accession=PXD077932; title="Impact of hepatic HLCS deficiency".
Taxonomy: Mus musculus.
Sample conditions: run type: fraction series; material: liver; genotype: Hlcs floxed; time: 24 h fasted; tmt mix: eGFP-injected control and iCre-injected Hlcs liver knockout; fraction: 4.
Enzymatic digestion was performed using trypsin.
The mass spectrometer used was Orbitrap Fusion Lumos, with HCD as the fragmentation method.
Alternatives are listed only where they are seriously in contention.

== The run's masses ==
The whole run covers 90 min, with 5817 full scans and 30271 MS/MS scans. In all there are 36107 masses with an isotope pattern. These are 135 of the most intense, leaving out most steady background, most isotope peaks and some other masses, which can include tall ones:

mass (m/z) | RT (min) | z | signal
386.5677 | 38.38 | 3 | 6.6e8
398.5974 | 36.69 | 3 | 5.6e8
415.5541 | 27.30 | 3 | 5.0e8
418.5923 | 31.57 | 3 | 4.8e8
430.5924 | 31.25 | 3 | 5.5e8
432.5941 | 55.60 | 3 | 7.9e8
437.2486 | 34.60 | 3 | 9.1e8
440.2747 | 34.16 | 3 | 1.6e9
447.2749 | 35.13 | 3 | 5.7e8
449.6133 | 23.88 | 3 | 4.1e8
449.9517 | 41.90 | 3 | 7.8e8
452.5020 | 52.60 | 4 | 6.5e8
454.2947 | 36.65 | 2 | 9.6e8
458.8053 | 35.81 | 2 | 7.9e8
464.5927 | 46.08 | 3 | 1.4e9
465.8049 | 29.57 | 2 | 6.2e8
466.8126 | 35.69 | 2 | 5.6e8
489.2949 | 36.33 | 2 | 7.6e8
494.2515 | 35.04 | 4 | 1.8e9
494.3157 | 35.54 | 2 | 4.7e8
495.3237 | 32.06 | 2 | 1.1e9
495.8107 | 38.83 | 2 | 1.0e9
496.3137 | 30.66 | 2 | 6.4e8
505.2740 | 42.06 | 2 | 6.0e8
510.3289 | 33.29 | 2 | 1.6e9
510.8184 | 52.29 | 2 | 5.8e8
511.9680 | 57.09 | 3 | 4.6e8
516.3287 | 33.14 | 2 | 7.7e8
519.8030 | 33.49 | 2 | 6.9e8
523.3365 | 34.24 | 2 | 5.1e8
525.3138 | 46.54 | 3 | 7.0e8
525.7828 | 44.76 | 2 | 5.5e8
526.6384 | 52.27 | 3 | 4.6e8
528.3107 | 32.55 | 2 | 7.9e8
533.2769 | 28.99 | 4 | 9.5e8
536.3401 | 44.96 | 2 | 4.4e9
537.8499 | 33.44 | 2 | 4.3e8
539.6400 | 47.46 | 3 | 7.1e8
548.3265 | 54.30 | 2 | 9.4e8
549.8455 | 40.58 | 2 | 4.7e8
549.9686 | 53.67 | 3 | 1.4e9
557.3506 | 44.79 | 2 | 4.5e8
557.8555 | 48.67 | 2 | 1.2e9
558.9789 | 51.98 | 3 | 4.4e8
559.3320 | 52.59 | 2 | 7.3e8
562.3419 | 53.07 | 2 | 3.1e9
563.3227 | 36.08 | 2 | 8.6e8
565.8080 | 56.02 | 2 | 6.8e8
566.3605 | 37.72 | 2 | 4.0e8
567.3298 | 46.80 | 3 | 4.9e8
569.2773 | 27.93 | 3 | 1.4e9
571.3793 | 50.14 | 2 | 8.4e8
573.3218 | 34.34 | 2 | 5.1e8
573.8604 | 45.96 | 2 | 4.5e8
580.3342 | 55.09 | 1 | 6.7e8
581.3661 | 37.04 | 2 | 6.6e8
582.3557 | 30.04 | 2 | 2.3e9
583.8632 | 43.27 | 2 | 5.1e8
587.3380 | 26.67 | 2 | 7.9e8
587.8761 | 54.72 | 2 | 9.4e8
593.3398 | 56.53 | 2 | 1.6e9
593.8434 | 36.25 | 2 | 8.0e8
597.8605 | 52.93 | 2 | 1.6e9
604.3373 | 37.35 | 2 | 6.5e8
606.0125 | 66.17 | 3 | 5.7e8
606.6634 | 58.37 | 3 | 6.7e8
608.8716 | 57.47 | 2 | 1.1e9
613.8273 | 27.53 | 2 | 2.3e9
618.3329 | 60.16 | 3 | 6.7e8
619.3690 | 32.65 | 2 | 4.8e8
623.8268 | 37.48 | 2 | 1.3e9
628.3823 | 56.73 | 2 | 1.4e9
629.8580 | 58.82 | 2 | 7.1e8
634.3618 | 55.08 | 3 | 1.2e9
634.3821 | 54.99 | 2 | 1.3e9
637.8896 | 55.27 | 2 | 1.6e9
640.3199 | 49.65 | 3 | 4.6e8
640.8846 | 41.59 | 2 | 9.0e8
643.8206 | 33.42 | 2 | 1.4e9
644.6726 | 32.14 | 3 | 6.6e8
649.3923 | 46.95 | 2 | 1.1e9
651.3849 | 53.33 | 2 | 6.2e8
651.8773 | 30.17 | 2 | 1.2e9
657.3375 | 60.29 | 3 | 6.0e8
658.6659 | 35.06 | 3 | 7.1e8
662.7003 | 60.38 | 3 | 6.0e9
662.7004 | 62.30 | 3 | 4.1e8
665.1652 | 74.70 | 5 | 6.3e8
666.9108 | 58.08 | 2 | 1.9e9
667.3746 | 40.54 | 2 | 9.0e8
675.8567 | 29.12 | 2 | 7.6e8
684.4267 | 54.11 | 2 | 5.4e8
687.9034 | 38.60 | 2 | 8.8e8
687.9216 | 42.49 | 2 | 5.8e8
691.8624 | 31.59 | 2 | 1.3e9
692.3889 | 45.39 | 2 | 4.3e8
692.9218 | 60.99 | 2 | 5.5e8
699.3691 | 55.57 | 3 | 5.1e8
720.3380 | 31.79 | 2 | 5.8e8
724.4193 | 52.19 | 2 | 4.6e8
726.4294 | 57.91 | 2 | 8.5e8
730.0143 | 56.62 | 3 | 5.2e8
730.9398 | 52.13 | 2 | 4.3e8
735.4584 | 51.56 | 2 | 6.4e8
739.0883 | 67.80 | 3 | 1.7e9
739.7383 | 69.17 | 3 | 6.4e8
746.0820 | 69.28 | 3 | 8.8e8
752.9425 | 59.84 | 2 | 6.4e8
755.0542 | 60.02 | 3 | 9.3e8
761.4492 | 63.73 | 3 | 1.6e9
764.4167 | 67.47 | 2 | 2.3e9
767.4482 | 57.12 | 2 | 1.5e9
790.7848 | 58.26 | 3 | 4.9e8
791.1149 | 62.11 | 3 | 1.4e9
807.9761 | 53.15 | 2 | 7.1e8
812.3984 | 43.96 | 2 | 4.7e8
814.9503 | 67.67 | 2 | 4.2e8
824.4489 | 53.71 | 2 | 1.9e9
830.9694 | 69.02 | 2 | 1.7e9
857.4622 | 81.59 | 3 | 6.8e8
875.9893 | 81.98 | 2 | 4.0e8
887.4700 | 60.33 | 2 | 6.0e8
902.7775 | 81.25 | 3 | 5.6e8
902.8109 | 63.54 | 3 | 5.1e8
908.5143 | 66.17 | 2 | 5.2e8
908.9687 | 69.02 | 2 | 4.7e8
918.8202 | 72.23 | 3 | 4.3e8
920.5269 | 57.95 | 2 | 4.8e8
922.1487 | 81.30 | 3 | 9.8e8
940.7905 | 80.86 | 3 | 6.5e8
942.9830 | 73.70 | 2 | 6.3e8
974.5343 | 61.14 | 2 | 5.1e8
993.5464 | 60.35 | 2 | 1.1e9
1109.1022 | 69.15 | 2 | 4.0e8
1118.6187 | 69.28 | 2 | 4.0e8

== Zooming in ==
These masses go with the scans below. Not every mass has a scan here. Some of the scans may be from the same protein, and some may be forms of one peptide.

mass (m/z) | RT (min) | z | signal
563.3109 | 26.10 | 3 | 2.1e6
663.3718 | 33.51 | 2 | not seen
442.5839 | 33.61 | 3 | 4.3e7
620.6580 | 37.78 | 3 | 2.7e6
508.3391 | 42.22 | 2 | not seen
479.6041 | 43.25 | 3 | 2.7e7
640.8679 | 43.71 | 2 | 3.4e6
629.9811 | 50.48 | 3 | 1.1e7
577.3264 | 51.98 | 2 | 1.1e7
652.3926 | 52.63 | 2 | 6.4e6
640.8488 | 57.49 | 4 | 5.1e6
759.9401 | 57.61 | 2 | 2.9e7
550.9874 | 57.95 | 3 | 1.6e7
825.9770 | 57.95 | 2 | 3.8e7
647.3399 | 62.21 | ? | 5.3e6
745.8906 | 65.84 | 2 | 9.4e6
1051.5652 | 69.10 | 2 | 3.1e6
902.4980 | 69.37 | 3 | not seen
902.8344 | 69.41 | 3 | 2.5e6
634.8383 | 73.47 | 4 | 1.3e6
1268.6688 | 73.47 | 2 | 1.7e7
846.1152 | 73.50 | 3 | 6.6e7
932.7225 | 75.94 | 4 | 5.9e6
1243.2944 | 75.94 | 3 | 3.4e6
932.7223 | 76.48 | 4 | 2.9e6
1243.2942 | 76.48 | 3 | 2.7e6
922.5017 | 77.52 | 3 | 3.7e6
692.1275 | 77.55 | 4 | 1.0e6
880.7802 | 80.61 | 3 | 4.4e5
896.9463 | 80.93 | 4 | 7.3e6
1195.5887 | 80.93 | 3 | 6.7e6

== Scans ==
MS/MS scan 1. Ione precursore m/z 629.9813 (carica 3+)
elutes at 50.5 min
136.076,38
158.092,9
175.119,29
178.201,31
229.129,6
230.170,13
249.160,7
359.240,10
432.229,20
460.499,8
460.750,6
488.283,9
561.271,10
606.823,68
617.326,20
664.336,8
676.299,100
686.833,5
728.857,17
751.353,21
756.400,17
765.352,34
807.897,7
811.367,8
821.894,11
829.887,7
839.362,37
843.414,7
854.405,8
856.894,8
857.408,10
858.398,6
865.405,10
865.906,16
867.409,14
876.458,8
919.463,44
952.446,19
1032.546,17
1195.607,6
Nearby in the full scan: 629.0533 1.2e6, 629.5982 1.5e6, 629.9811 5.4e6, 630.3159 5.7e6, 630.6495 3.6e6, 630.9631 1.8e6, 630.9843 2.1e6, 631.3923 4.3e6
Proposed peptides:
1. (+229.16)-SDEDYLYREELAR, probability 99%
Interpreted peaks: 136.076 is Imm-Y | 158.092 is y1-NH3 | 175.119 is y1 | 229.129 is y2-NH3 | 230.170 is intact tag | 359.240 is y3 | 432.229 is b2 | 488.283 is y4 | 561.271 is b3 | 606.823 is y9++ | 617.326 is y5 | 664.336 is y10++ | 676.299 is b4 | 728.857 is y11++ | 756.400 is y6-NH3 | 765.352 is b10++ | 811.367 is a5 | 821.894 is b11++ | 839.362 is b5 | 857.408 is b12++ | 919.463 is y7-NH3 | 952.446 is b6 | 1032.546 is y8-NH3 | 1195.607 is y9-NH3

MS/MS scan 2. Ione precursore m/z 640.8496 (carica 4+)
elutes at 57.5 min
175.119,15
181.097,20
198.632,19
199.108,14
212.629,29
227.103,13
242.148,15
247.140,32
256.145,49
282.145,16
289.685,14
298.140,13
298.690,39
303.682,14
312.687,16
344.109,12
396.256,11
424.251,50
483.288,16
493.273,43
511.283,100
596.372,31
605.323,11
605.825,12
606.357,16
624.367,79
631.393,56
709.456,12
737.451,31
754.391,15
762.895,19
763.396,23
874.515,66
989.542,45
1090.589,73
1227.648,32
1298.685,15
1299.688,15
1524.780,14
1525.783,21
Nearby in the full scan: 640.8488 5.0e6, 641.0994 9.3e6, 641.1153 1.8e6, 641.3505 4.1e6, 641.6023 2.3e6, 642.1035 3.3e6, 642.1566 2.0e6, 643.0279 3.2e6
Proposed peptides:
1. (+229.16)-GHSLLPTTPEAHTDGSVPVFIR, probability 99%
Interpreted peaks: 175.119 is y1 | 181.097 is int. PT-H2O | 199.108 is int. PT | 212.629 is b2++ | 227.103 is int. PE | 247.140 is b3-H2O++ | 256.145 is b3++ | 298.140 is int. PEA | 303.682 is b4-H2O++ | 312.687 is b4++ | 396.256 is a2 | 424.251 is b2 | 483.288 is a3 | 493.273 is b3-H2O | 511.283 is b3 | 596.372 is a4 | 605.323 is y11-H2O++ | 605.825 is y11-H2O++ 13C | 606.357 is b4-H2O | 624.367 is b4 | 631.393 is y5 | 709.456 is a5 | 737.451 is b5 | 762.895 is y14++ | 763.396 is y14++ 13C | 874.515 is y8 | 989.542 is y9 | 1090.589 is y10 | 1227.648 is y11 | 1298.685 is y12 | 1299.688 is y12 13C | 1524.780 is y14 | 1525.783 is y14 13C

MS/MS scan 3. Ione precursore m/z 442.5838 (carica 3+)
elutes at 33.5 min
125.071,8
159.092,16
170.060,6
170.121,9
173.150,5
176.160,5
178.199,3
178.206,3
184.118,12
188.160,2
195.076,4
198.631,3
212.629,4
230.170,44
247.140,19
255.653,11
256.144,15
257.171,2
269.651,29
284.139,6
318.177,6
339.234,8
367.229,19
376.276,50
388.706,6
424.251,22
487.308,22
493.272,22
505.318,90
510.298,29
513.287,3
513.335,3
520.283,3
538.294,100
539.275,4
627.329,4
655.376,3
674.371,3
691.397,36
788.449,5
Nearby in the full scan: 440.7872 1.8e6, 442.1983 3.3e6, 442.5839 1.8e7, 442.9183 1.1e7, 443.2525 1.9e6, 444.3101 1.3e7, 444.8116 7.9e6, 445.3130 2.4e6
Proposed peptides:
1. (+229.16)-HGNPWEK(+229.16), probability 99%
Interpreted peaks: 159.092 is Imm-W | 184.118 is b1++ | 212.629 is b2++ | 230.170 is intact tag | 256.144 is int. PW-CO | 269.651 is b3++ | 284.139 is int. PW | 318.177 is b4++ | 339.234 is a1 | 367.229 is b1 | 376.276 is y1 | 424.251 is b2 | 487.308 is y2-H2O | 505.318 is y2 | 510.298 is a3 | 520.283 is b3-H2O | 538.294 is b3 | 674.371 is y3-NH3 | 691.397 is y3 | 788.449 is y4

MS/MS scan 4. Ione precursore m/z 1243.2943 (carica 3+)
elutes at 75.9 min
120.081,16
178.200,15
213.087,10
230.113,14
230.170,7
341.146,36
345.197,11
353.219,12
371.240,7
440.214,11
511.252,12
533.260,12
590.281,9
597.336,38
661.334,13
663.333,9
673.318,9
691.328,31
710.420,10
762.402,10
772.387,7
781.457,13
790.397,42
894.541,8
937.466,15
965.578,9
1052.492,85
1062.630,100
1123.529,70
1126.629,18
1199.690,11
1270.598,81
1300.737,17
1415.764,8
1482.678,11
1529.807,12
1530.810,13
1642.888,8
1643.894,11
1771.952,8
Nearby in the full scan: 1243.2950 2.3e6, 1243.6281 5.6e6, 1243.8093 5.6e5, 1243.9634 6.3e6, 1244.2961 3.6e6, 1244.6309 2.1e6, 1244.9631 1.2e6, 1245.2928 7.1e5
Proposed peptides:
1. (+229.16)-DGMGTVFDAFPDQVAIQLNDTHPALAIPELM(+15.99)R, probability 90%
Interpreted peaks: 120.081 is Imm-F | 213.087 is int. PD | 230.170 is intact tag | 341.146 is int. PDQ | 345.197 is b1 | 353.219 is int. PALA | 371.240 is y3-CH4SO | 440.214 is int. PDQV | 511.252 is int. PDQVA | 533.260 is b3 | 590.281 is b4 | 597.336 is y5-CH4SO | 661.334 is y5 | 663.333 is a5 | 673.318 is b5-H2O | 691.328 is b5 | 710.420 is y6-CH4SO | 762.402 is a6 | 772.387 is b6-H2O | 781.457 is y7-CH4SO | 790.397 is b6 | 894.541 is y8-CH4SO | 937.466 is b7 | 965.578 is y9-CH4SO | 1052.492 is b8 | 1062.630 is y10-CH4SO | 1123.529 is b9 | 1126.629 is y10 | 1199.690 is y11-CH4SO | 1270.598 is b10 | 1300.737 is y12-CH4SO | 1415.764 is y13-CH4SO | 1482.678 is b12 | 1529.807 is y14-CH4SO | 1530.810 is y14-CH4SO 13C | 1642.888 is y15-CH4SO | 1643.894 is y15-CH4SO 13C

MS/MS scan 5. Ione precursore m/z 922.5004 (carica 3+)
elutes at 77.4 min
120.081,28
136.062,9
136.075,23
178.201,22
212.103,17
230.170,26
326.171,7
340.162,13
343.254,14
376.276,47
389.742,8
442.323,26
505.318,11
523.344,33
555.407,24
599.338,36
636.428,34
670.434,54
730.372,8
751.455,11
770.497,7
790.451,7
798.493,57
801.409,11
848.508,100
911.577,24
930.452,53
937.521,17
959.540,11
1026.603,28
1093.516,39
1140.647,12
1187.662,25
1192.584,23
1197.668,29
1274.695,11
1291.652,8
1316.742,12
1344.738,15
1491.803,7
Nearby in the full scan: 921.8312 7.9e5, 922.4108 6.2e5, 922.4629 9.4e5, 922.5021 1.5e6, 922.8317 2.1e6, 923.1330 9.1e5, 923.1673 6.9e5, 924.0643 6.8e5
Proposed peptides:
1. (+229.16)-LVIDQIDNGFFSPNQPDLFK(+229.16), probability 99%
Interpreted peaks: 120.081 is Imm-F | 212.103 is int. PN | 230.170 is intact tag | 326.171 is int. PDL | 340.162 is int. PNQ | 343.254 is b1 | 376.276 is y1 | 442.323 is b2 | 523.344 is y2 | 555.407 is b3 | 636.428 is y3 | 670.434 is b4 | 751.455 is y4 | 770.497 is a5 | 798.493 is b5 | 848.508 is y5 | 911.577 is b6 | 959.540 is y6-NH3 | 1026.603 is b7 | 1140.647 is b8 | 1187.662 is y8 | 1197.668 is b9 | 1274.695 is y9 | 1316.742 is a10 | 1344.738 is b10 | 1491.803 is b11

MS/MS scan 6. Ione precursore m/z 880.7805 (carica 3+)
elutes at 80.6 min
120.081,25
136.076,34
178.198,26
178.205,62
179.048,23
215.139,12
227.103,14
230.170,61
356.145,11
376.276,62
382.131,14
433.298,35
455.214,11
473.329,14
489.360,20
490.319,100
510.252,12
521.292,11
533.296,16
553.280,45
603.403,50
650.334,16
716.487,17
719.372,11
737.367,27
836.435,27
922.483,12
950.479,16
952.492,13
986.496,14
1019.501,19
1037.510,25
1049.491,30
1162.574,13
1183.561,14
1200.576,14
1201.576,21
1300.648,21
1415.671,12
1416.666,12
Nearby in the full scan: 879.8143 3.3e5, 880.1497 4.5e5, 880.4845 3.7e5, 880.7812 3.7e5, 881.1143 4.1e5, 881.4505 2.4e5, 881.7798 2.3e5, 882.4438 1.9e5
Proposed peptides:
1. (+229.16)-GSFESVNSYVDSFM(+15.99)ELLGGK(+229.16), probability 99%
Interpreted peaks: 120.081 is Imm-F | 136.076 is Imm-Y | 230.170 is intact tag | 376.276 is y1 | 433.298 is y2 | 490.319 is y3 | 521.292 is b3 | 603.403 is y4 | 650.334 is b4 | 716.487 is y5 | 737.367 is b5 | 836.435 is b6 | 922.483 is a7 | 950.479 is b7 | 952.492 is y15++ | 1019.501 is b8-H2O | 1037.510 is b8 | 1200.576 is b9

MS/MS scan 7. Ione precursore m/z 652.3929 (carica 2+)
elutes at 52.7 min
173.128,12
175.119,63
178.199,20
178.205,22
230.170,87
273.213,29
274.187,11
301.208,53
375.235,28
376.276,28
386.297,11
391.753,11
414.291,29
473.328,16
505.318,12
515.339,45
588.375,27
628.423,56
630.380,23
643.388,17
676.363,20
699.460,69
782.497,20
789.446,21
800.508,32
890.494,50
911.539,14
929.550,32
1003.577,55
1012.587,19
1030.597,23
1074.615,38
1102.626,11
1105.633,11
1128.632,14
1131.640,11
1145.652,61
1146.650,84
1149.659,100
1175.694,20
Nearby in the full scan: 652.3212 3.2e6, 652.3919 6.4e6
Proposed peptides:
1. (+229.16)-ALTLATETVR, probability 99%
Interpreted peaks: 175.119 is y1 | 230.170 is intact tag | 273.213 is a1 | 274.187 is y2 | 301.208 is b1 | 375.235 is y3 | 386.297 is a2 | 414.291 is b2 | 515.339 is b3 | 628.423 is b4 | 643.388 is precursor-H2O++ | 676.363 is y6 | 699.460 is b5 | 782.497 is b6-H2O | 789.446 is y7 | 800.508 is b6 | 890.494 is y8 | 911.539 is b7-H2O | 929.550 is b7 | 1003.577 is y9 | 1012.587 is b8-H2O | 1030.597 is b8

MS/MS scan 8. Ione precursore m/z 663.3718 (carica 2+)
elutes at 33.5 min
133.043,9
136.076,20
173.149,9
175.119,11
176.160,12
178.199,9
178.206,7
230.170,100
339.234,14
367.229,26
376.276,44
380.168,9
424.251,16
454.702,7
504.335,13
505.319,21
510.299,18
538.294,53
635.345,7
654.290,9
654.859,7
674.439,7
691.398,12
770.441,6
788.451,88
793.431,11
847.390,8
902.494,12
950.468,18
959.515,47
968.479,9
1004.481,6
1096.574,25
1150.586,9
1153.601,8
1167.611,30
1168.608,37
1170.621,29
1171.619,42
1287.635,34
Same neutral mass as scan 3, at another charge and at about the same time. Recurring here: that scan's b1, b2, b3, y1, y2, y3 and y4.
Proposed peptides:
1. (+229.16)-HGNPWEK(+229.16), probability 99%
Interpreted peaks: 230.170 is intact tag | 339.234 is a1 | 367.229 is b1 | 376.276 is y1 | 424.251 is b2 | 505.319 is y2 | 510.299 is a3 | 538.294 is b3 | 635.345 is b4 | 654.859 is precursor-NH3++ | 691.398 is y3 | 770.441 is y4-H2O | 788.451 is y4 | 902.494 is y5 | 950.468 is b6 | 959.515 is y6

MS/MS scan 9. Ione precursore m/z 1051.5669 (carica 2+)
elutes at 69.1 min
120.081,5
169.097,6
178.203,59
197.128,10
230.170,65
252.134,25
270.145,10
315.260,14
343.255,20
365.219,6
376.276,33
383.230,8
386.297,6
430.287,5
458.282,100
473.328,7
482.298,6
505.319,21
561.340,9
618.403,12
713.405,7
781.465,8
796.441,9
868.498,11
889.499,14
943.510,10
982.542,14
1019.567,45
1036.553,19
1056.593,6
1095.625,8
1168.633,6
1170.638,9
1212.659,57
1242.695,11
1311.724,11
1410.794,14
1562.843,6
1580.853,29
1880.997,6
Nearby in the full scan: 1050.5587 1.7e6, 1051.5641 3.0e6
Proposed peptides:
1. (+229.16)-LDPTGM(+15.99)FLNSYLEK(+229.16), probability 99%
Interpreted peaks: 120.081 is Imm-F | 230.170 is intact tag | 315.260 is a1 | 343.255 is b1 | 376.276 is y1 | 430.287 is a2 | 458.282 is b2 | 505.319 is y2 | 618.403 is y3 | 713.405 is b5 | 781.465 is y4 | 796.441 is b6-CH4SO | 868.498 is y5 | 943.510 is b7-CH4SO | 982.542 is y6 | 1019.567 is precursor-CH4SO++ | 1056.593 is b8-CH4SO | 1095.625 is y7 | 1170.638 is b9-CH4SO | 1242.695 is y8 | 1580.853 is y12-CH4SO

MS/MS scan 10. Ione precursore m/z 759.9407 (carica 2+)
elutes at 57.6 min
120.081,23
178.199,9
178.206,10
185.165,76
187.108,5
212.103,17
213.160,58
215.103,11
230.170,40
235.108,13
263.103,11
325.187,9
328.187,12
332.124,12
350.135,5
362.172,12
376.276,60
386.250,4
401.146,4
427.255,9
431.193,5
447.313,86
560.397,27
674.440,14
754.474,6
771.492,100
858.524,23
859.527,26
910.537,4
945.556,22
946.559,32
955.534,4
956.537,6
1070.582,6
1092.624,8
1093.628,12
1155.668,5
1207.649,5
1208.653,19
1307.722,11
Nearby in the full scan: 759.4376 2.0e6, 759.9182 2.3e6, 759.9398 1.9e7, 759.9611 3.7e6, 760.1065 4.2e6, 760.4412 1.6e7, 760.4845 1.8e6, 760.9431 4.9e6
Proposed peptides:
1. VIVDFSSPNIAK(+229.16), probability 99%
Interpreted peaks: 120.081 is Imm-F | 185.165 is a2 | 187.108 is int. VD-CO | 212.103 is int. PN | 213.160 is b2 | 215.103 is int. VD | 230.170 is intact tag | 235.108 is int. FS | 263.103 is int. DF | 325.187 is int. PNI | 328.187 is int. IVD | 332.124 is int. DFS-H2O | 350.135 is int. DFS | 362.172 is int. VDF | 376.276 is y1 | 427.255 is b4 | 447.313 is y2 | 560.397 is y3 | 674.440 is y4 | 771.492 is y5 | 858.524 is y6 | 945.556 is y7 | 1092.624 is y8 | 1207.649 is y9

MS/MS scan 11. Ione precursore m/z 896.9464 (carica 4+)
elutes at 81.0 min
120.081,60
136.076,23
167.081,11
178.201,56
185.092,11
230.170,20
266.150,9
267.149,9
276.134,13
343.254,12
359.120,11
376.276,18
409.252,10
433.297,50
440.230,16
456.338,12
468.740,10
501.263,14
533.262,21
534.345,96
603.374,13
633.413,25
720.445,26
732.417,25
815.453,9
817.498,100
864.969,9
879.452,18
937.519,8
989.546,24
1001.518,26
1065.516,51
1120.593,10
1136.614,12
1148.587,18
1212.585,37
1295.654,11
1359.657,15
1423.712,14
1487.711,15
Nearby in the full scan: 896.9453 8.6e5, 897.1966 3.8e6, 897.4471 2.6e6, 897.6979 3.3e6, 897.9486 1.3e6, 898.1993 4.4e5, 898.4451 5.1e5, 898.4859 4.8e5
Proposed peptides:
1. (+229.16)-ILM(+15.99)EM(+15.99)GEFFQVQDDYLDLFGDPSVTGK(+229.16), probability 99%
Interpreted peaks: 120.081 is Imm-F | 136.076 is Imm-Y | 167.081 is int. PS-H2O | 185.092 is int. PS | 230.170 is intact tag | 276.134 is int. FQ | 343.254 is b1 | 359.120 is int. QDD | 376.276 is y1 | 409.252 is y6++ | 433.297 is y2 | 456.338 is b2 | 534.345 is y3 | 603.374 is b3 | 633.413 is y4 | 720.445 is y5 | 732.417 is b4 | 815.453 is b5-CH4SO | 817.498 is y6 | 879.452 is b5 | 989.546 is y8 | 1001.518 is b7-CH4SO | 1065.516 is b7 | 1136.614 is y9 | 1148.587 is b8-CH4SO | 1212.585 is b8 | 1295.654 is b9-CH4SO | 1359.657 is b9 | 1423.712 is b10-CH4SO | 1487.711 is b10

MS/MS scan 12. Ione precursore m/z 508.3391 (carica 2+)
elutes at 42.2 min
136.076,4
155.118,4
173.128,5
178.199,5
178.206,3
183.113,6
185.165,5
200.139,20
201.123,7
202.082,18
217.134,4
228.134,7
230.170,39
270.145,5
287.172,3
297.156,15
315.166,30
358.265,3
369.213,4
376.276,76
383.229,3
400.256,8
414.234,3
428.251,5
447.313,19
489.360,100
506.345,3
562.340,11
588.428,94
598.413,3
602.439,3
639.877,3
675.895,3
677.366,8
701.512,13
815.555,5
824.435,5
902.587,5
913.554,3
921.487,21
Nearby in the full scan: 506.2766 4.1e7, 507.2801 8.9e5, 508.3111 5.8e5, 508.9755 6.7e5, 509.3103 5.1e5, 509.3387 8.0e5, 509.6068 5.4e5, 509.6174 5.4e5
Proposed peptides:
1. TVNLVLK(+229.16), probability 98%
Interpreted peaks: 173.128 is a2 | 183.113 is b2-H2O | 200.139 is int. NL-CO | 201.123 is b2 | 228.134 is int. NL | 230.170 is intact tag | 287.172 is a3 | 297.156 is b3-H2O | 315.166 is b3 | 358.265 is y1-H2O | 376.276 is y1 | 400.256 is a4 | 428.251 is b4 | 489.360 is y2 | 588.428 is y3 | 701.512 is y4 | 815.555 is y5

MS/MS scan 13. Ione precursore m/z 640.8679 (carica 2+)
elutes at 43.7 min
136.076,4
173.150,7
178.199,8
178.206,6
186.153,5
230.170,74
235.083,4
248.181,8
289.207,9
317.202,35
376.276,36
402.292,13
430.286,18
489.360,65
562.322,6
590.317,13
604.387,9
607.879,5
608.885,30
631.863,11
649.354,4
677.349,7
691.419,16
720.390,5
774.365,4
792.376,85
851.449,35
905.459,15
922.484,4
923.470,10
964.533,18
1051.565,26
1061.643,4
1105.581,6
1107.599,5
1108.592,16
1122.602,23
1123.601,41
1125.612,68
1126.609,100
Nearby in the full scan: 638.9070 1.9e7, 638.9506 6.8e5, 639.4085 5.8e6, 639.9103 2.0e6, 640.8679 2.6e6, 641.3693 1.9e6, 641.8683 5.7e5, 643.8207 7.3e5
Proposed peptides:
1. (+229.16)-SIC(+57.02)SDLK(+229.16), probability 99%
Interpreted peaks: 230.170 is intact tag | 289.207 is a1 | 317.202 is b1 | 376.276 is y1 | 402.292 is a2 | 430.286 is b2 | 489.360 is y2 | 562.322 is a3 | 590.317 is b3 | 604.387 is y3 | 631.863 is precursor-H2O++ | 649.354 is a4 | 677.349 is b4 | 691.419 is y4 | 774.365 is b5-H2O | 792.376 is b5 | 851.449 is y5 | 905.459 is b6 | 964.533 is y6

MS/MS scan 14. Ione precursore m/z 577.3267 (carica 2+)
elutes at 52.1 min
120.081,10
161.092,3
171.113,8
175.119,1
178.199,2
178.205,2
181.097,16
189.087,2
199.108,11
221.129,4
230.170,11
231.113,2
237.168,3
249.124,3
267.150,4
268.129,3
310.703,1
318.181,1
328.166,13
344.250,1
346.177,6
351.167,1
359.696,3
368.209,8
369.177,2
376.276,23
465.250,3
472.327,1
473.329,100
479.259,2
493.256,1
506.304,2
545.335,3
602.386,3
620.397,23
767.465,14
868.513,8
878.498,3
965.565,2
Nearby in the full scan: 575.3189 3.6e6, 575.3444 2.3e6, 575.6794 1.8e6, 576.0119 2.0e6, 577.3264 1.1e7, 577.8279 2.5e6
Proposed peptides:
1. TSPTFFPK(+229.16), probability 99%
Interpreted peaks: 120.081 is Imm-F | 161.092 is a2 | 171.113 is int. PT-CO | 181.097 is int. PT-H2O | 189.087 is b2 | 199.108 is int. PT | 221.129 is int. TF-CO | 230.170 is intact tag | 231.113 is int. TF-H2O | 249.124 is int. TF | 268.129 is b3-H2O | 328.166 is int. PTF-H2O | 346.177 is int. PTF | 369.177 is b4-H2O | 376.276 is y1 | 473.329 is y2 | 602.386 is y3-H2O | 620.397 is y3 | 767.465 is y4 | 868.513 is y5 | 965.565 is y6

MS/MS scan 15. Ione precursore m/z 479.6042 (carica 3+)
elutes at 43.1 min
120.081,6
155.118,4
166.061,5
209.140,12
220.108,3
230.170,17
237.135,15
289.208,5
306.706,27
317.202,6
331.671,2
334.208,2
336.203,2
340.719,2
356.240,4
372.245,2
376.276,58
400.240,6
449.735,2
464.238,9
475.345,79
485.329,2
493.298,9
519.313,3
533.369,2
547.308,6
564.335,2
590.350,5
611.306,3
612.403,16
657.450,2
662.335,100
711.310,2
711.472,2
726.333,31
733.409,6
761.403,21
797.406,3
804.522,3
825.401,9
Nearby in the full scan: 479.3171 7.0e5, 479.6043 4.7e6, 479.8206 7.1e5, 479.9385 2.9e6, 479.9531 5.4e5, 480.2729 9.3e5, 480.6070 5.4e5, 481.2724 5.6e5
Proposed peptides:
1. (+229.16)-SM(+15.99)FDVHVK(+229.16), probability 99%
Interpreted peaks: 120.081 is Imm-F | 209.140 is int. VH-CO | 230.170 is intact tag | 237.135 is int. VH | 289.208 is a1 | 306.706 is y3++ | 317.202 is b1 | 336.203 is int. VHV | 356.240 is y4++ | 376.276 is y1 | 400.240 is b2-CH4SO | 464.238 is b2 | 475.345 is y2 | 547.308 is b3-CH4SO | 611.306 is b3 | 612.403 is y3 | 662.335 is b4-CH4SO | 711.472 is y4 | 726.333 is b4 | 761.403 is b5-CH4SO | 797.406 is a5 | 825.401 is b5

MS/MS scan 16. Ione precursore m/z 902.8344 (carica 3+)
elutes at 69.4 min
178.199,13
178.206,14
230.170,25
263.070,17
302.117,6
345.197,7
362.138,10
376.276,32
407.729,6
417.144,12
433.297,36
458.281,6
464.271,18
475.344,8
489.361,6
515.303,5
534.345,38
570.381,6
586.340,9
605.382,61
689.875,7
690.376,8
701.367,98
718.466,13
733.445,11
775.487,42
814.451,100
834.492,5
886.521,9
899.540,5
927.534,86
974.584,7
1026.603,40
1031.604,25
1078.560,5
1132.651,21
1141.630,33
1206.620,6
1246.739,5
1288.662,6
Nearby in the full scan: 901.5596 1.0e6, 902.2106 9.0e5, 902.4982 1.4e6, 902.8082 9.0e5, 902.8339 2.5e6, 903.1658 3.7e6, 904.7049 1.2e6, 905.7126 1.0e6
Proposed peptides:
1. (+229.16)-DLGADIIVDM(+15.99)ATLTGAQGIATGK(+229.16) selected as M+1, probability 99%
Interpreted peaks: 230.170 is intact tag | 263.070 is int. DM(+15.99) | 345.197 is b1 | 362.138 is int. VDM(+15.99) | 376.276 is y1 | 433.297 is y2 | 458.281 is b2 | 515.303 is b3 | 534.345 is y3 | 586.340 is b4 | 605.382 is y4 | 701.367 is b5 | 718.466 is y5 | 775.487 is y6 | 814.451 is b6 | 886.521 is y7-NH3 | 899.540 is a7 | 927.534 is b7 | 974.584 is y8 | 1026.603 is b8 | 1031.604 is y9 | 1132.651 is y10 | 1141.630 is b9 | 1288.662 is b10

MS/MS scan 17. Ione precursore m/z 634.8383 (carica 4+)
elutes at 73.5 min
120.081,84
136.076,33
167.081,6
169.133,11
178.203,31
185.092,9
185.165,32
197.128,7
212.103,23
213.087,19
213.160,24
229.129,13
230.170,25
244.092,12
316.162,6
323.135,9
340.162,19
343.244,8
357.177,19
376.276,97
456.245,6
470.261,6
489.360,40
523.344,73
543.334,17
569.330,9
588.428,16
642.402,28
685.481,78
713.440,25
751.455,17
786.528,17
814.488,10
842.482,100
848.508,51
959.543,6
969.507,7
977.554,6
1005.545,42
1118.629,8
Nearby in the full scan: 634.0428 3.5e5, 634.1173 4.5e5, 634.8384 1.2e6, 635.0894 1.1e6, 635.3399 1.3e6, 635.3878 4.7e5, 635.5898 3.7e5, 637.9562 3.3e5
Against scan 5, the neutral mass is about 229.16 Da lighter. Recurring here: that scan's y1, y2, y4 and y5. Shifted by that mass: scan 5's b5 to 569.330.
Proposed peptides:
1. LVIDQIDNGFFSPNQPDLFK(+229.16), probability 90%
Interpreted peaks: 120.081 is Imm-F | 185.165 is a2 | 213.160 is b2 | 230.170 is intact tag | 340.162 is int. PNQ | 357.177 is int. IDQ | 376.276 is y1 | 456.245 is int. VIDQ | 470.261 is int. IDQI | 523.344 is y2 | 569.330 is b5 | 751.455 is y4 | 848.508 is y5 | 959.543 is y6-NH3

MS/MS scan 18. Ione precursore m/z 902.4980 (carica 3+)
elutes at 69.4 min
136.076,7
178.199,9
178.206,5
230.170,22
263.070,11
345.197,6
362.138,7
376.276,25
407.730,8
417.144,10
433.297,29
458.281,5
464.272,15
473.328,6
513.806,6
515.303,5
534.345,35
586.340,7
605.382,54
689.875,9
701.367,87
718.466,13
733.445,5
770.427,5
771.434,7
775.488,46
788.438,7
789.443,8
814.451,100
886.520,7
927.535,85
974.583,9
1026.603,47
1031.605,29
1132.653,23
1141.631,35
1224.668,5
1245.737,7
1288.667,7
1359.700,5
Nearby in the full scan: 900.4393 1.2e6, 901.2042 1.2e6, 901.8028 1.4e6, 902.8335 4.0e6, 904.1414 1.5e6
Proposed peptides:
1. (+229.16)-DLGADIIVDM(+15.99)ATLTGAQGIATGK(+229.16), probability 99%
Interpreted peaks: 230.170 is intact tag | 263.070 is int. DM(+15.99) | 345.197 is b1 | 362.138 is int. VDM(+15.99) | 376.276 is y1 | 433.297 is y2 | 458.281 is b2 | 515.303 is b3 | 534.345 is y3 | 586.340 is b4 | 605.382 is y4 | 701.367 is b5 | 718.466 is y5 | 775.488 is y6 | 814.451 is b6 | 886.520 is y7-NH3 | 927.535 is b7 | 974.583 is y8 | 1026.603 is b8 | 1031.605 is y9 | 1132.653 is y10 | 1141.631 is b9 | 1224.668 is b10-CH4SO | 1245.737 is y11 | 1288.667 is b10 | 1359.700 is b11

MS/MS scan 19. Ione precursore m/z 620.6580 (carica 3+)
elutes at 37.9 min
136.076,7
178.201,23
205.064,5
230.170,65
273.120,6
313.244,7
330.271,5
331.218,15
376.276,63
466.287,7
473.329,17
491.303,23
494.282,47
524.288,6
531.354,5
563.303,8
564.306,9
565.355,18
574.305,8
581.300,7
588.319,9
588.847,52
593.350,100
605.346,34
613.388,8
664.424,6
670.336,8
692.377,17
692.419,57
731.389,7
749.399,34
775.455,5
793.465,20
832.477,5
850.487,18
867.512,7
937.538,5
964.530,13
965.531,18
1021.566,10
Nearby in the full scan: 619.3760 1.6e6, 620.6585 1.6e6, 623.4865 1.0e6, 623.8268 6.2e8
Proposed peptides:
1. (+229.16)-TYVVTGNM(+15.99)GSNDK(+229.16), probability 99%
Interpreted peaks: 136.076 is Imm-Y | 205.064 is int. M(+15.99)G | 230.170 is intact tag | 273.120 is int. TGN | 331.218 is b1 | 376.276 is y1 | 466.287 is a2 | 491.303 is y2 | 494.282 is b2 | 565.355 is a3 | 588.319 is y3-NH3 | 593.350 is b3 | 605.346 is y3 | 664.424 is a4 | 692.377 is y4 | 692.419 is b4 | 731.389 is y5-H2O | 749.399 is y5 | 775.455 is b5-H2O | 793.465 is b5 | 832.477 is b6-H2O | 850.487 is b6 | 964.530 is b7

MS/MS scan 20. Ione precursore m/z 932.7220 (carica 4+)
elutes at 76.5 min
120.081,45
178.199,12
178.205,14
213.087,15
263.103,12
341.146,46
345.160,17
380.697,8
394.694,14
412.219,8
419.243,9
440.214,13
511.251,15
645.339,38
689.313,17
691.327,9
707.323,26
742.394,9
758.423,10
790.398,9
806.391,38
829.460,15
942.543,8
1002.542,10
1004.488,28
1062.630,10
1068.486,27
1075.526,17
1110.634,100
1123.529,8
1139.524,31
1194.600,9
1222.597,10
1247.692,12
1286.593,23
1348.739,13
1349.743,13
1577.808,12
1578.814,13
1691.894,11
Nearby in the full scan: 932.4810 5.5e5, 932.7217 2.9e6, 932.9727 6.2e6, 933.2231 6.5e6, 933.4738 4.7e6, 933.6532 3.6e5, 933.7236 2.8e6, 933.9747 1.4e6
Proposed peptides:
1. (+229.16)-DGM(+15.99)GTVFDAFPDQVAIQLNDTHPALAIPELMR, probability 90%
Interpreted peaks: 120.081 is Imm-F | 213.087 is int. PD | 263.103 is int. FD | 341.146 is int. PDQ | 419.243 is y3 | 440.214 is int. PDQV | 511.251 is int. PDQVA | 645.339 is y5 | 689.313 is b5-H2O | 707.323 is b5 | 742.394 is b6-CH4SO | 758.423 is y6 | 806.391 is b6 | 829.460 is y7 | 942.543 is y8 | 1004.488 is b8-CH4SO | 1068.486 is b8 | 1075.526 is b9-CH4SO | 1110.634 is y10 | 1139.524 is b9 | 1222.597 is b10-CH4SO | 1247.692 is y11 | 1286.593 is b10 | 1348.739 is y12 | 1349.743 is y12 13C | 1577.808 is y14 | 1578.814 is y14 13C

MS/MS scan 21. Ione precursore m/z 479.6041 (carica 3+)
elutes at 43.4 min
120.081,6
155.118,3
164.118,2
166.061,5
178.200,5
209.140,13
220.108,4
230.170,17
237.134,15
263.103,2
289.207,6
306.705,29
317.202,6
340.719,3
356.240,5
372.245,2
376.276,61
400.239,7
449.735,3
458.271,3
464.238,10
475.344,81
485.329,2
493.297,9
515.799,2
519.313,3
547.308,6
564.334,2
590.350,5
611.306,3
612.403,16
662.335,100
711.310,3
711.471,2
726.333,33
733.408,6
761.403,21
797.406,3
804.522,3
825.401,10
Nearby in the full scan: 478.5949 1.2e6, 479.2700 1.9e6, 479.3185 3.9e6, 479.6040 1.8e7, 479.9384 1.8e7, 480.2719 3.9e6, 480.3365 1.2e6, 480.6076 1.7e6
The same precursor as scan 15 and at about the same time. Recurring here: scan 15's b4, b5, y1, y2, y3, y3++, y4 and y4++.
Proposed peptides:
1. (+229.16)-SM(+15.99)FDVHVK(+229.16), probability 99%
Interpreted peaks: 120.081 is Imm-F | 209.140 is int. VH-CO | 230.170 is intact tag | 237.134 is int. VH | 263.103 is int. FD | 289.207 is a1 | 306.705 is y3++ | 317.202 is b1 | 356.240 is y4++ | 376.276 is y1 | 400.239 is b2-CH4SO | 458.271 is precursor-CH4SO+++ | 464.238 is b2 | 475.344 is y2 | 547.308 is b3-CH4SO | 611.306 is b3 | 612.403 is y3 | 662.335 is b4-CH4SO | 711.471 is y4 | 726.333 is b4 | 761.403 is b5-CH4SO | 797.406 is a5 | 825.401 is b5

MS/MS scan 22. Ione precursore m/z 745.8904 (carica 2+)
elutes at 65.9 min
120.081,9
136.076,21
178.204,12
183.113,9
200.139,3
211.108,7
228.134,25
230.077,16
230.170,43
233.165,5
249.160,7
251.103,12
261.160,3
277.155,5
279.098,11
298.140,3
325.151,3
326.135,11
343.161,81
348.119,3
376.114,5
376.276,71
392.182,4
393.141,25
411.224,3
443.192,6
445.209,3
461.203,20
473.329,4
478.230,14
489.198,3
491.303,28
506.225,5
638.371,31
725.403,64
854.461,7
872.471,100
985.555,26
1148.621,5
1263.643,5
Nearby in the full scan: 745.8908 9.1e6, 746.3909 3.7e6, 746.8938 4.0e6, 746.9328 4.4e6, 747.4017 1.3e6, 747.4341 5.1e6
Proposed peptides:
1. LNDYIFSFDK(+229.16), probability 99%
Interpreted peaks: 120.081 is Imm-F | 136.076 is Imm-Y | 200.139 is a2 | 211.108 is b2-NH3 | 228.134 is b2 | 230.077 is int. ND | 230.170 is intact tag | 233.165 is int. IF-CO | 249.160 is int. YI-CO | 251.103 is int. DY-CO | 261.160 is int. IF | 277.155 is int. YI | 279.098 is int. DY | 325.151 is b3-H2O | 326.135 is b3-NH3 | 343.161 is b3 | 376.276 is y1 | 392.182 is int. DYI | 393.141 is int. NDY | 478.230 is a4 | 489.198 is b4-NH3 | 491.303 is y2 | 506.225 is b4 | 638.371 is y3 | 725.403 is y4 | 854.461 is y5-H2O | 872.471 is y5 | 985.555 is y6 | 1148.621 is y7 | 1263.643 is y8

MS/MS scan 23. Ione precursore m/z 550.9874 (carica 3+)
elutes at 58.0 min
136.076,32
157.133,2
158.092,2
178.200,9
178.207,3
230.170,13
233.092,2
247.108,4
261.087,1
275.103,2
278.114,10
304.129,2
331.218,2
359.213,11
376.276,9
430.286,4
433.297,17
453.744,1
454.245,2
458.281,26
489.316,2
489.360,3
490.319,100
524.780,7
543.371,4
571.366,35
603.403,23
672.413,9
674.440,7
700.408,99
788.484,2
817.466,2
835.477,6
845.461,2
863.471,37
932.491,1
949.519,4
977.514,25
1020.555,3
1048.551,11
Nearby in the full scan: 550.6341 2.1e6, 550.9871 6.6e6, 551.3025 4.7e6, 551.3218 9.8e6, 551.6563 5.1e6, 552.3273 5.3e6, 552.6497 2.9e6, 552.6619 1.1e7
Proposed peptides:
1. (+229.16)-EVLEYNALGGK(+229.16), probability 99%
Interpreted peaks: 136.076 is Imm-Y | 230.170 is intact tag | 278.114 is int. YN | 331.218 is a1 | 359.213 is b1 | 376.276 is y1 | 430.286 is a2 | 433.297 is y2 | 458.281 is b2 | 490.319 is y3 | 543.371 is a3 | 571.366 is b3 | 603.403 is y4 | 672.413 is a4 | 674.440 is y5 | 700.408 is b4 | 788.484 is y6 | 835.477 is a5 | 845.461 is b5-H2O | 863.471 is b5 | 949.519 is a6 | 977.514 is b6 | 1020.555 is a7 | 1048.551 is b7

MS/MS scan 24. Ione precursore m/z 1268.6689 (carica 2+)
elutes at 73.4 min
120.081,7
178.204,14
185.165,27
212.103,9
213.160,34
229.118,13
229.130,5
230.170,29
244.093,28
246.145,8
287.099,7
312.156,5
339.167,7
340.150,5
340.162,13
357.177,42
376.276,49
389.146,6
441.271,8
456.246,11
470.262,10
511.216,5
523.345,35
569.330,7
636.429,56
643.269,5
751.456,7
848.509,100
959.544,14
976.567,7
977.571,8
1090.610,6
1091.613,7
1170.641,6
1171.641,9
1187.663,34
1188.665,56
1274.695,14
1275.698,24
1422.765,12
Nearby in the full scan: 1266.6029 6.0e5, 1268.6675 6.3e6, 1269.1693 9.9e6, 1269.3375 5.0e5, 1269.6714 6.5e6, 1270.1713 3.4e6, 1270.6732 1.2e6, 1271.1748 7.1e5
Same neutral mass as scan 17, in a different charge state and at about the same time. Shared peaks include that scan's b2, b5, y1, y2, y4 and y5.
Proposed peptides:
1. LVIDQIDNGFFSPNQPDLFK(+229.16), probability 99%
Interpreted peaks: 120.081 is Imm-F | 185.165 is a2 | 212.103 is int. PN | 213.160 is b2 | 229.118 is int. ID | 230.170 is intact tag | 244.093 is int. DQ | 287.099 is int. DNG | 340.162 is int. PNQ | 357.177 is int. IDQ | 376.276 is y1 | 441.271 is b4 | 456.246 is int. VIDQ | 470.262 is int. IDQI | 523.345 is y2 | 569.330 is b5 | 636.429 is y3 | 751.456 is y4 | 848.509 is y5 | 959.544 is y6-NH3 | 976.567 is y6 | 977.571 is y6 13C | 1090.610 is y7 | 1091.613 is y7 13C | 1170.641 is y8-NH3 | 1187.663 is y8 | 1274.695 is y9

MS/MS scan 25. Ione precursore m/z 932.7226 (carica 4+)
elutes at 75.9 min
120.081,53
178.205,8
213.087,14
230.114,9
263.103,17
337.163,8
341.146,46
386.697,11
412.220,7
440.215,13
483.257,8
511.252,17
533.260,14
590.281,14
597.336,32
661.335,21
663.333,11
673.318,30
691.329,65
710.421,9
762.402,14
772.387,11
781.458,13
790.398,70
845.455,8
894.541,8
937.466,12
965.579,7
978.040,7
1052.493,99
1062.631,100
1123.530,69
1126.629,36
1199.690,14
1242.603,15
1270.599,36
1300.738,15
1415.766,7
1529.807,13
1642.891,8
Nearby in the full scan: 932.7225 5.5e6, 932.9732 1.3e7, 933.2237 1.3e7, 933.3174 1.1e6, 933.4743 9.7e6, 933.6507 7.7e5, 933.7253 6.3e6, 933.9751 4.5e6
Same neutral mass as scan 4, in a different charge state and at about the same time. Recurring here: that scan's b5, b6, b7, b8, b9, b10, y5 and y10.
Proposed peptides:
1. (+229.16)-DGMGTVFDAFPDQVAIQLNDTHPALAIPELM(+15.99)R, probability 90%
Interpreted peaks: 120.081 is Imm-F | 213.087 is int. PD | 263.103 is int. FD | 341.146 is int. PDQ | 440.215 is int. PDQV | 511.252 is int. PDQVA | 533.260 is b3 | 590.281 is b4 | 597.336 is y5-CH4SO | 661.335 is y5 | 663.333 is a5 | 673.318 is b5-H2O | 691.329 is b5 | 710.421 is y6-CH4SO | 762.402 is a6 | 772.387 is b6-H2O | 781.458 is y7-CH4SO | 790.398 is b6 | 845.455 is y7 | 894.541 is y8-CH4SO | 937.466 is b7 | 965.579 is y9-CH4SO | 1052.493 is b8 | 1062.631 is y10-CH4SO | 1123.530 is b9 | 1126.629 is y10 | 1199.690 is y11-CH4SO | 1242.603 is a10 | 1270.599 is b10 | 1300.738 is y12-CH4SO | 1415.766 is y13-CH4SO | 1529.807 is y14-CH4SO | 1642.891 is y15-CH4SO

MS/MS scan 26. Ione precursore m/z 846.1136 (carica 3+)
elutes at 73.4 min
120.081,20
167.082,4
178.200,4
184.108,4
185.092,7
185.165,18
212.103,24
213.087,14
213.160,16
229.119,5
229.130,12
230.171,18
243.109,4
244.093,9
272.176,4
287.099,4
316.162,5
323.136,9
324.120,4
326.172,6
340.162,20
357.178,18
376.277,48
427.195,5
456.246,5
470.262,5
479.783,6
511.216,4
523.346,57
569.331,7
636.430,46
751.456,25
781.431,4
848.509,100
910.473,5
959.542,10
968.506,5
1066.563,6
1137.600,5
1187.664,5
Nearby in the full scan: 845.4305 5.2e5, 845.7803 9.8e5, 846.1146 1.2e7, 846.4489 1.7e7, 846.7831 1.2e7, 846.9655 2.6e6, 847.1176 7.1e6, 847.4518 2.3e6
The same neutral mass as scan 24, at another charge and at about the same time. Shared peaks include that scan's b2, b5, y1, y2, y3, y4, y5 and y8.
Proposed peptides:
1. LVIDQIDNGFFSPNQPDLFK(+229.16), probability 90%
Interpreted peaks: 120.081 is Imm-F | 167.082 is int. SP-H2O | 184.108 is int. PN-CO | 185.092 is int. SP | 185.165 is a2 | 212.103 is int. PN | 213.087 is int. PD | 213.160 is b2 | 229.119 is int. ID | 230.171 is intact tag | 243.109 is int. NQ | 244.093 is int. DQ | 287.099 is int. DNG | 326.172 is int. PDL | 340.162 is int. PNQ | 357.178 is int. IDQ | 376.277 is y1 | 427.195 is int. SPNQ | 456.246 is int. VIDQ | 470.262 is int. IDQI | 479.783 is y6-H2O++ | 523.346 is y2 | 569.331 is b5 | 636.430 is y3 | 751.456 is y4 | 848.509 is y5 | 959.542 is y6-NH3 | 968.506 is b9 | 1187.664 is y8

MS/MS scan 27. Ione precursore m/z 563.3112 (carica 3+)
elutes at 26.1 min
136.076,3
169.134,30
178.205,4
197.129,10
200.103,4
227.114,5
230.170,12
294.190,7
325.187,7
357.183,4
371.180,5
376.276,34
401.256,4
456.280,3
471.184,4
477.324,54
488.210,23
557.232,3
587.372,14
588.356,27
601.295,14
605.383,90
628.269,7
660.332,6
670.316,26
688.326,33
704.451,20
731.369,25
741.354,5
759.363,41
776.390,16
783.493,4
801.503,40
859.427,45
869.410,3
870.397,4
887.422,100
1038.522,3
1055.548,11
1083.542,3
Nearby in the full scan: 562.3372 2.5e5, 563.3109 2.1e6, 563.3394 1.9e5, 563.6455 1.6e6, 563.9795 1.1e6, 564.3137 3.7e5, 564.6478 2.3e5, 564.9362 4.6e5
Proposed peptides:
1. SREDLSAQPVQTK(+229.16), probability 99%
Interpreted peaks: 169.134 is int. PV-CO | 197.129 is int. PV | 200.103 is int. AQ | 227.114 is b2-NH3 | 230.170 is intact tag | 294.190 is y3-H2O++ | 325.187 is int. QPV | 371.180 is b7-H2O++ | 376.276 is y1 | 401.256 is y5++ | 456.280 is y6-H2O++ | 471.184 is b4-NH3 | 477.324 is y2 | 488.210 is b4 | 587.372 is y3-H2O | 588.356 is y3-NH3 | 601.295 is b5 | 605.383 is y3 | 660.332 is a6 | 670.316 is b6-H2O | 688.326 is b6 | 704.451 is y4 | 731.369 is a7 | 741.354 is b7-H2O | 759.363 is b7 | 783.493 is y5-H2O | 801.503 is y5 | 859.427 is a8 | 869.410 is b8-H2O | 870.397 is b8-NH3 | 887.422 is b8 | 1055.548 is a10 | 1083.542 is b10

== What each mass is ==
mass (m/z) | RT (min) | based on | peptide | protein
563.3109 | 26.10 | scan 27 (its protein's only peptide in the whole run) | SREDLSAQPVQTK(+229.16) | Tjp1 (rests on one peptide)
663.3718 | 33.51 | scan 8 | (+229.16)-HGNPWEK(+229.16) | Pygl
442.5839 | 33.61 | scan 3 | (+229.16)-HGNPWEK(+229.16) | Pygl
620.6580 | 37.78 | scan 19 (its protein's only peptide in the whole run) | (+229.16)-TYVVTGNM(+15.99)GSNDK(+229.16) | DSG1 of Homo sapiens, a contaminant (rests on one peptide)
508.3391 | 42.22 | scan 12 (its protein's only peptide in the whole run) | TVNLVLK(+229.16) | Dst (rests on one peptide)
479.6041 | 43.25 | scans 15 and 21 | (+229.16)-SM(+15.99)FDVHVK(+229.16) | Pygl (or a close relative)
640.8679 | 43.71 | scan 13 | (+229.16)-SIC(+57.02)SDLK(+229.16) | Pla2g12b
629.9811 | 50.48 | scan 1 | (+229.16)-SDEDYLYREELAR | Por
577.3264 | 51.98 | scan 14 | TSPTFFPK(+229.16) | Gaa
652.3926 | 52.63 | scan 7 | (+229.16)-ALTLATETVR | Cct4
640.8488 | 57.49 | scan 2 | (+229.16)-GHSLLPTTPEAHTDGSVPVFIR | Acsf3
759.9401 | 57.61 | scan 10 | VIVDFSSPNIAK(+229.16) | Rars1
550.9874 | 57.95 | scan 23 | (+229.16)-EVLEYNALGGK(+229.16) | Fdps
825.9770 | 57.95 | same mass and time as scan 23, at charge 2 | (+229.16)-EVLEYNALGGK(+229.16) | Fdps
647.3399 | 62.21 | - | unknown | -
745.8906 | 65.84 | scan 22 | LNDYIFSFDK(+229.16) | Rars1
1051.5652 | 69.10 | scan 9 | (+229.16)-LDPTGM(+15.99)FLNSYLEK(+229.16) | Gulo
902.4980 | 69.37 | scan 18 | (+229.16)-DLGADIIVDM(+15.99)ATLTGAQGIATGK(+229.16) | Npepl1
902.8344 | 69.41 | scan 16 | (+229.16)-DLGADIIVDM(+15.99)ATLTGAQGIATGK(+229.16) selected as M+1 | Npepl1
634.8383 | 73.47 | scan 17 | LVIDQIDNGFFSPNQPDLFK(+229.16) | Pygl
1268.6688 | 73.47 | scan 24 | LVIDQIDNGFFSPNQPDLFK(+229.16) | Pygl
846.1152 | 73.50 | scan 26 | LVIDQIDNGFFSPNQPDLFK(+229.16) | Pygl
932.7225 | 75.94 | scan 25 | (+229.16)-DGMGTVFDAFPDQVAIQLNDTHPALAIPELM(+15.99)R | Pygl
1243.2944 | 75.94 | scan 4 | (+229.16)-DGMGTVFDAFPDQVAIQLNDTHPALAIPELM(+15.99)R | Pygl
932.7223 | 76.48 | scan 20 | (+229.16)-DGM(+15.99)GTVFDAFPDQVAIQLNDTHPALAIPELMR | Pygl
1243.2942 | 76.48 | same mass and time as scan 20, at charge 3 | (+229.16)-DGM(+15.99)GTVFDAFPDQVAIQLNDTHPALAIPELMR | Pygl
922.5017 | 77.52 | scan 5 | (+229.16)-LVIDQIDNGFFSPNQPDLFK(+229.16) | Pygl
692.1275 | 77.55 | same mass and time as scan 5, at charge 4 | (+229.16)-LVIDQIDNGFFSPNQPDLFK(+229.16) | Pygl
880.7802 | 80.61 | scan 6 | (+229.16)-GSFESVNSYVDSFM(+15.99)ELLGGK(+229.16) | Pla2g12b
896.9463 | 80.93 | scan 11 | (+229.16)-ILM(+15.99)EM(+15.99)GEFFQVQDDYLDLFGDPSVTGK(+229.16) | Fdps
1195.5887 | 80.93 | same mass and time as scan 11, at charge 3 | (+229.16)-ILM(+15.99)EM(+15.99)GEFFQVQDDYLDLFGDPSVTGK(+229.16) | Fdps

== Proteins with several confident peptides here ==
- Scans 3, 4, 5, 8, 15, 17, 20, 21, 24, 25 and 26: 4 peptides of Glycogen phosphorylase, liver form (Pygl, Q9ET01). These scans cover residues 186-192, 321-352, 562-569 and 741-760 of its 850 residues. 1 of the peptides could also come from a close relative.
- Scans 6 and 13: 2 peptides of Group XIIB secretory phospholipase A2-like protein (Pla2g12b, Q99P27). These scans cover residues 41-60 and 139-145 of its 195 residues.
- Scans 10 and 22: 2 peptides of Arginine--tRNA ligase, cytoplasmic (Rars1, Q9D0I9). These scans cover residues 194-205 and 513-522 of its 660 residues.
- Scans 11 and 23: 2 peptides of Farnesyl pyrophosphate synthase (Fdps, Q920E5). These scans cover residues 47-57 and 231-257 of its 353 residues.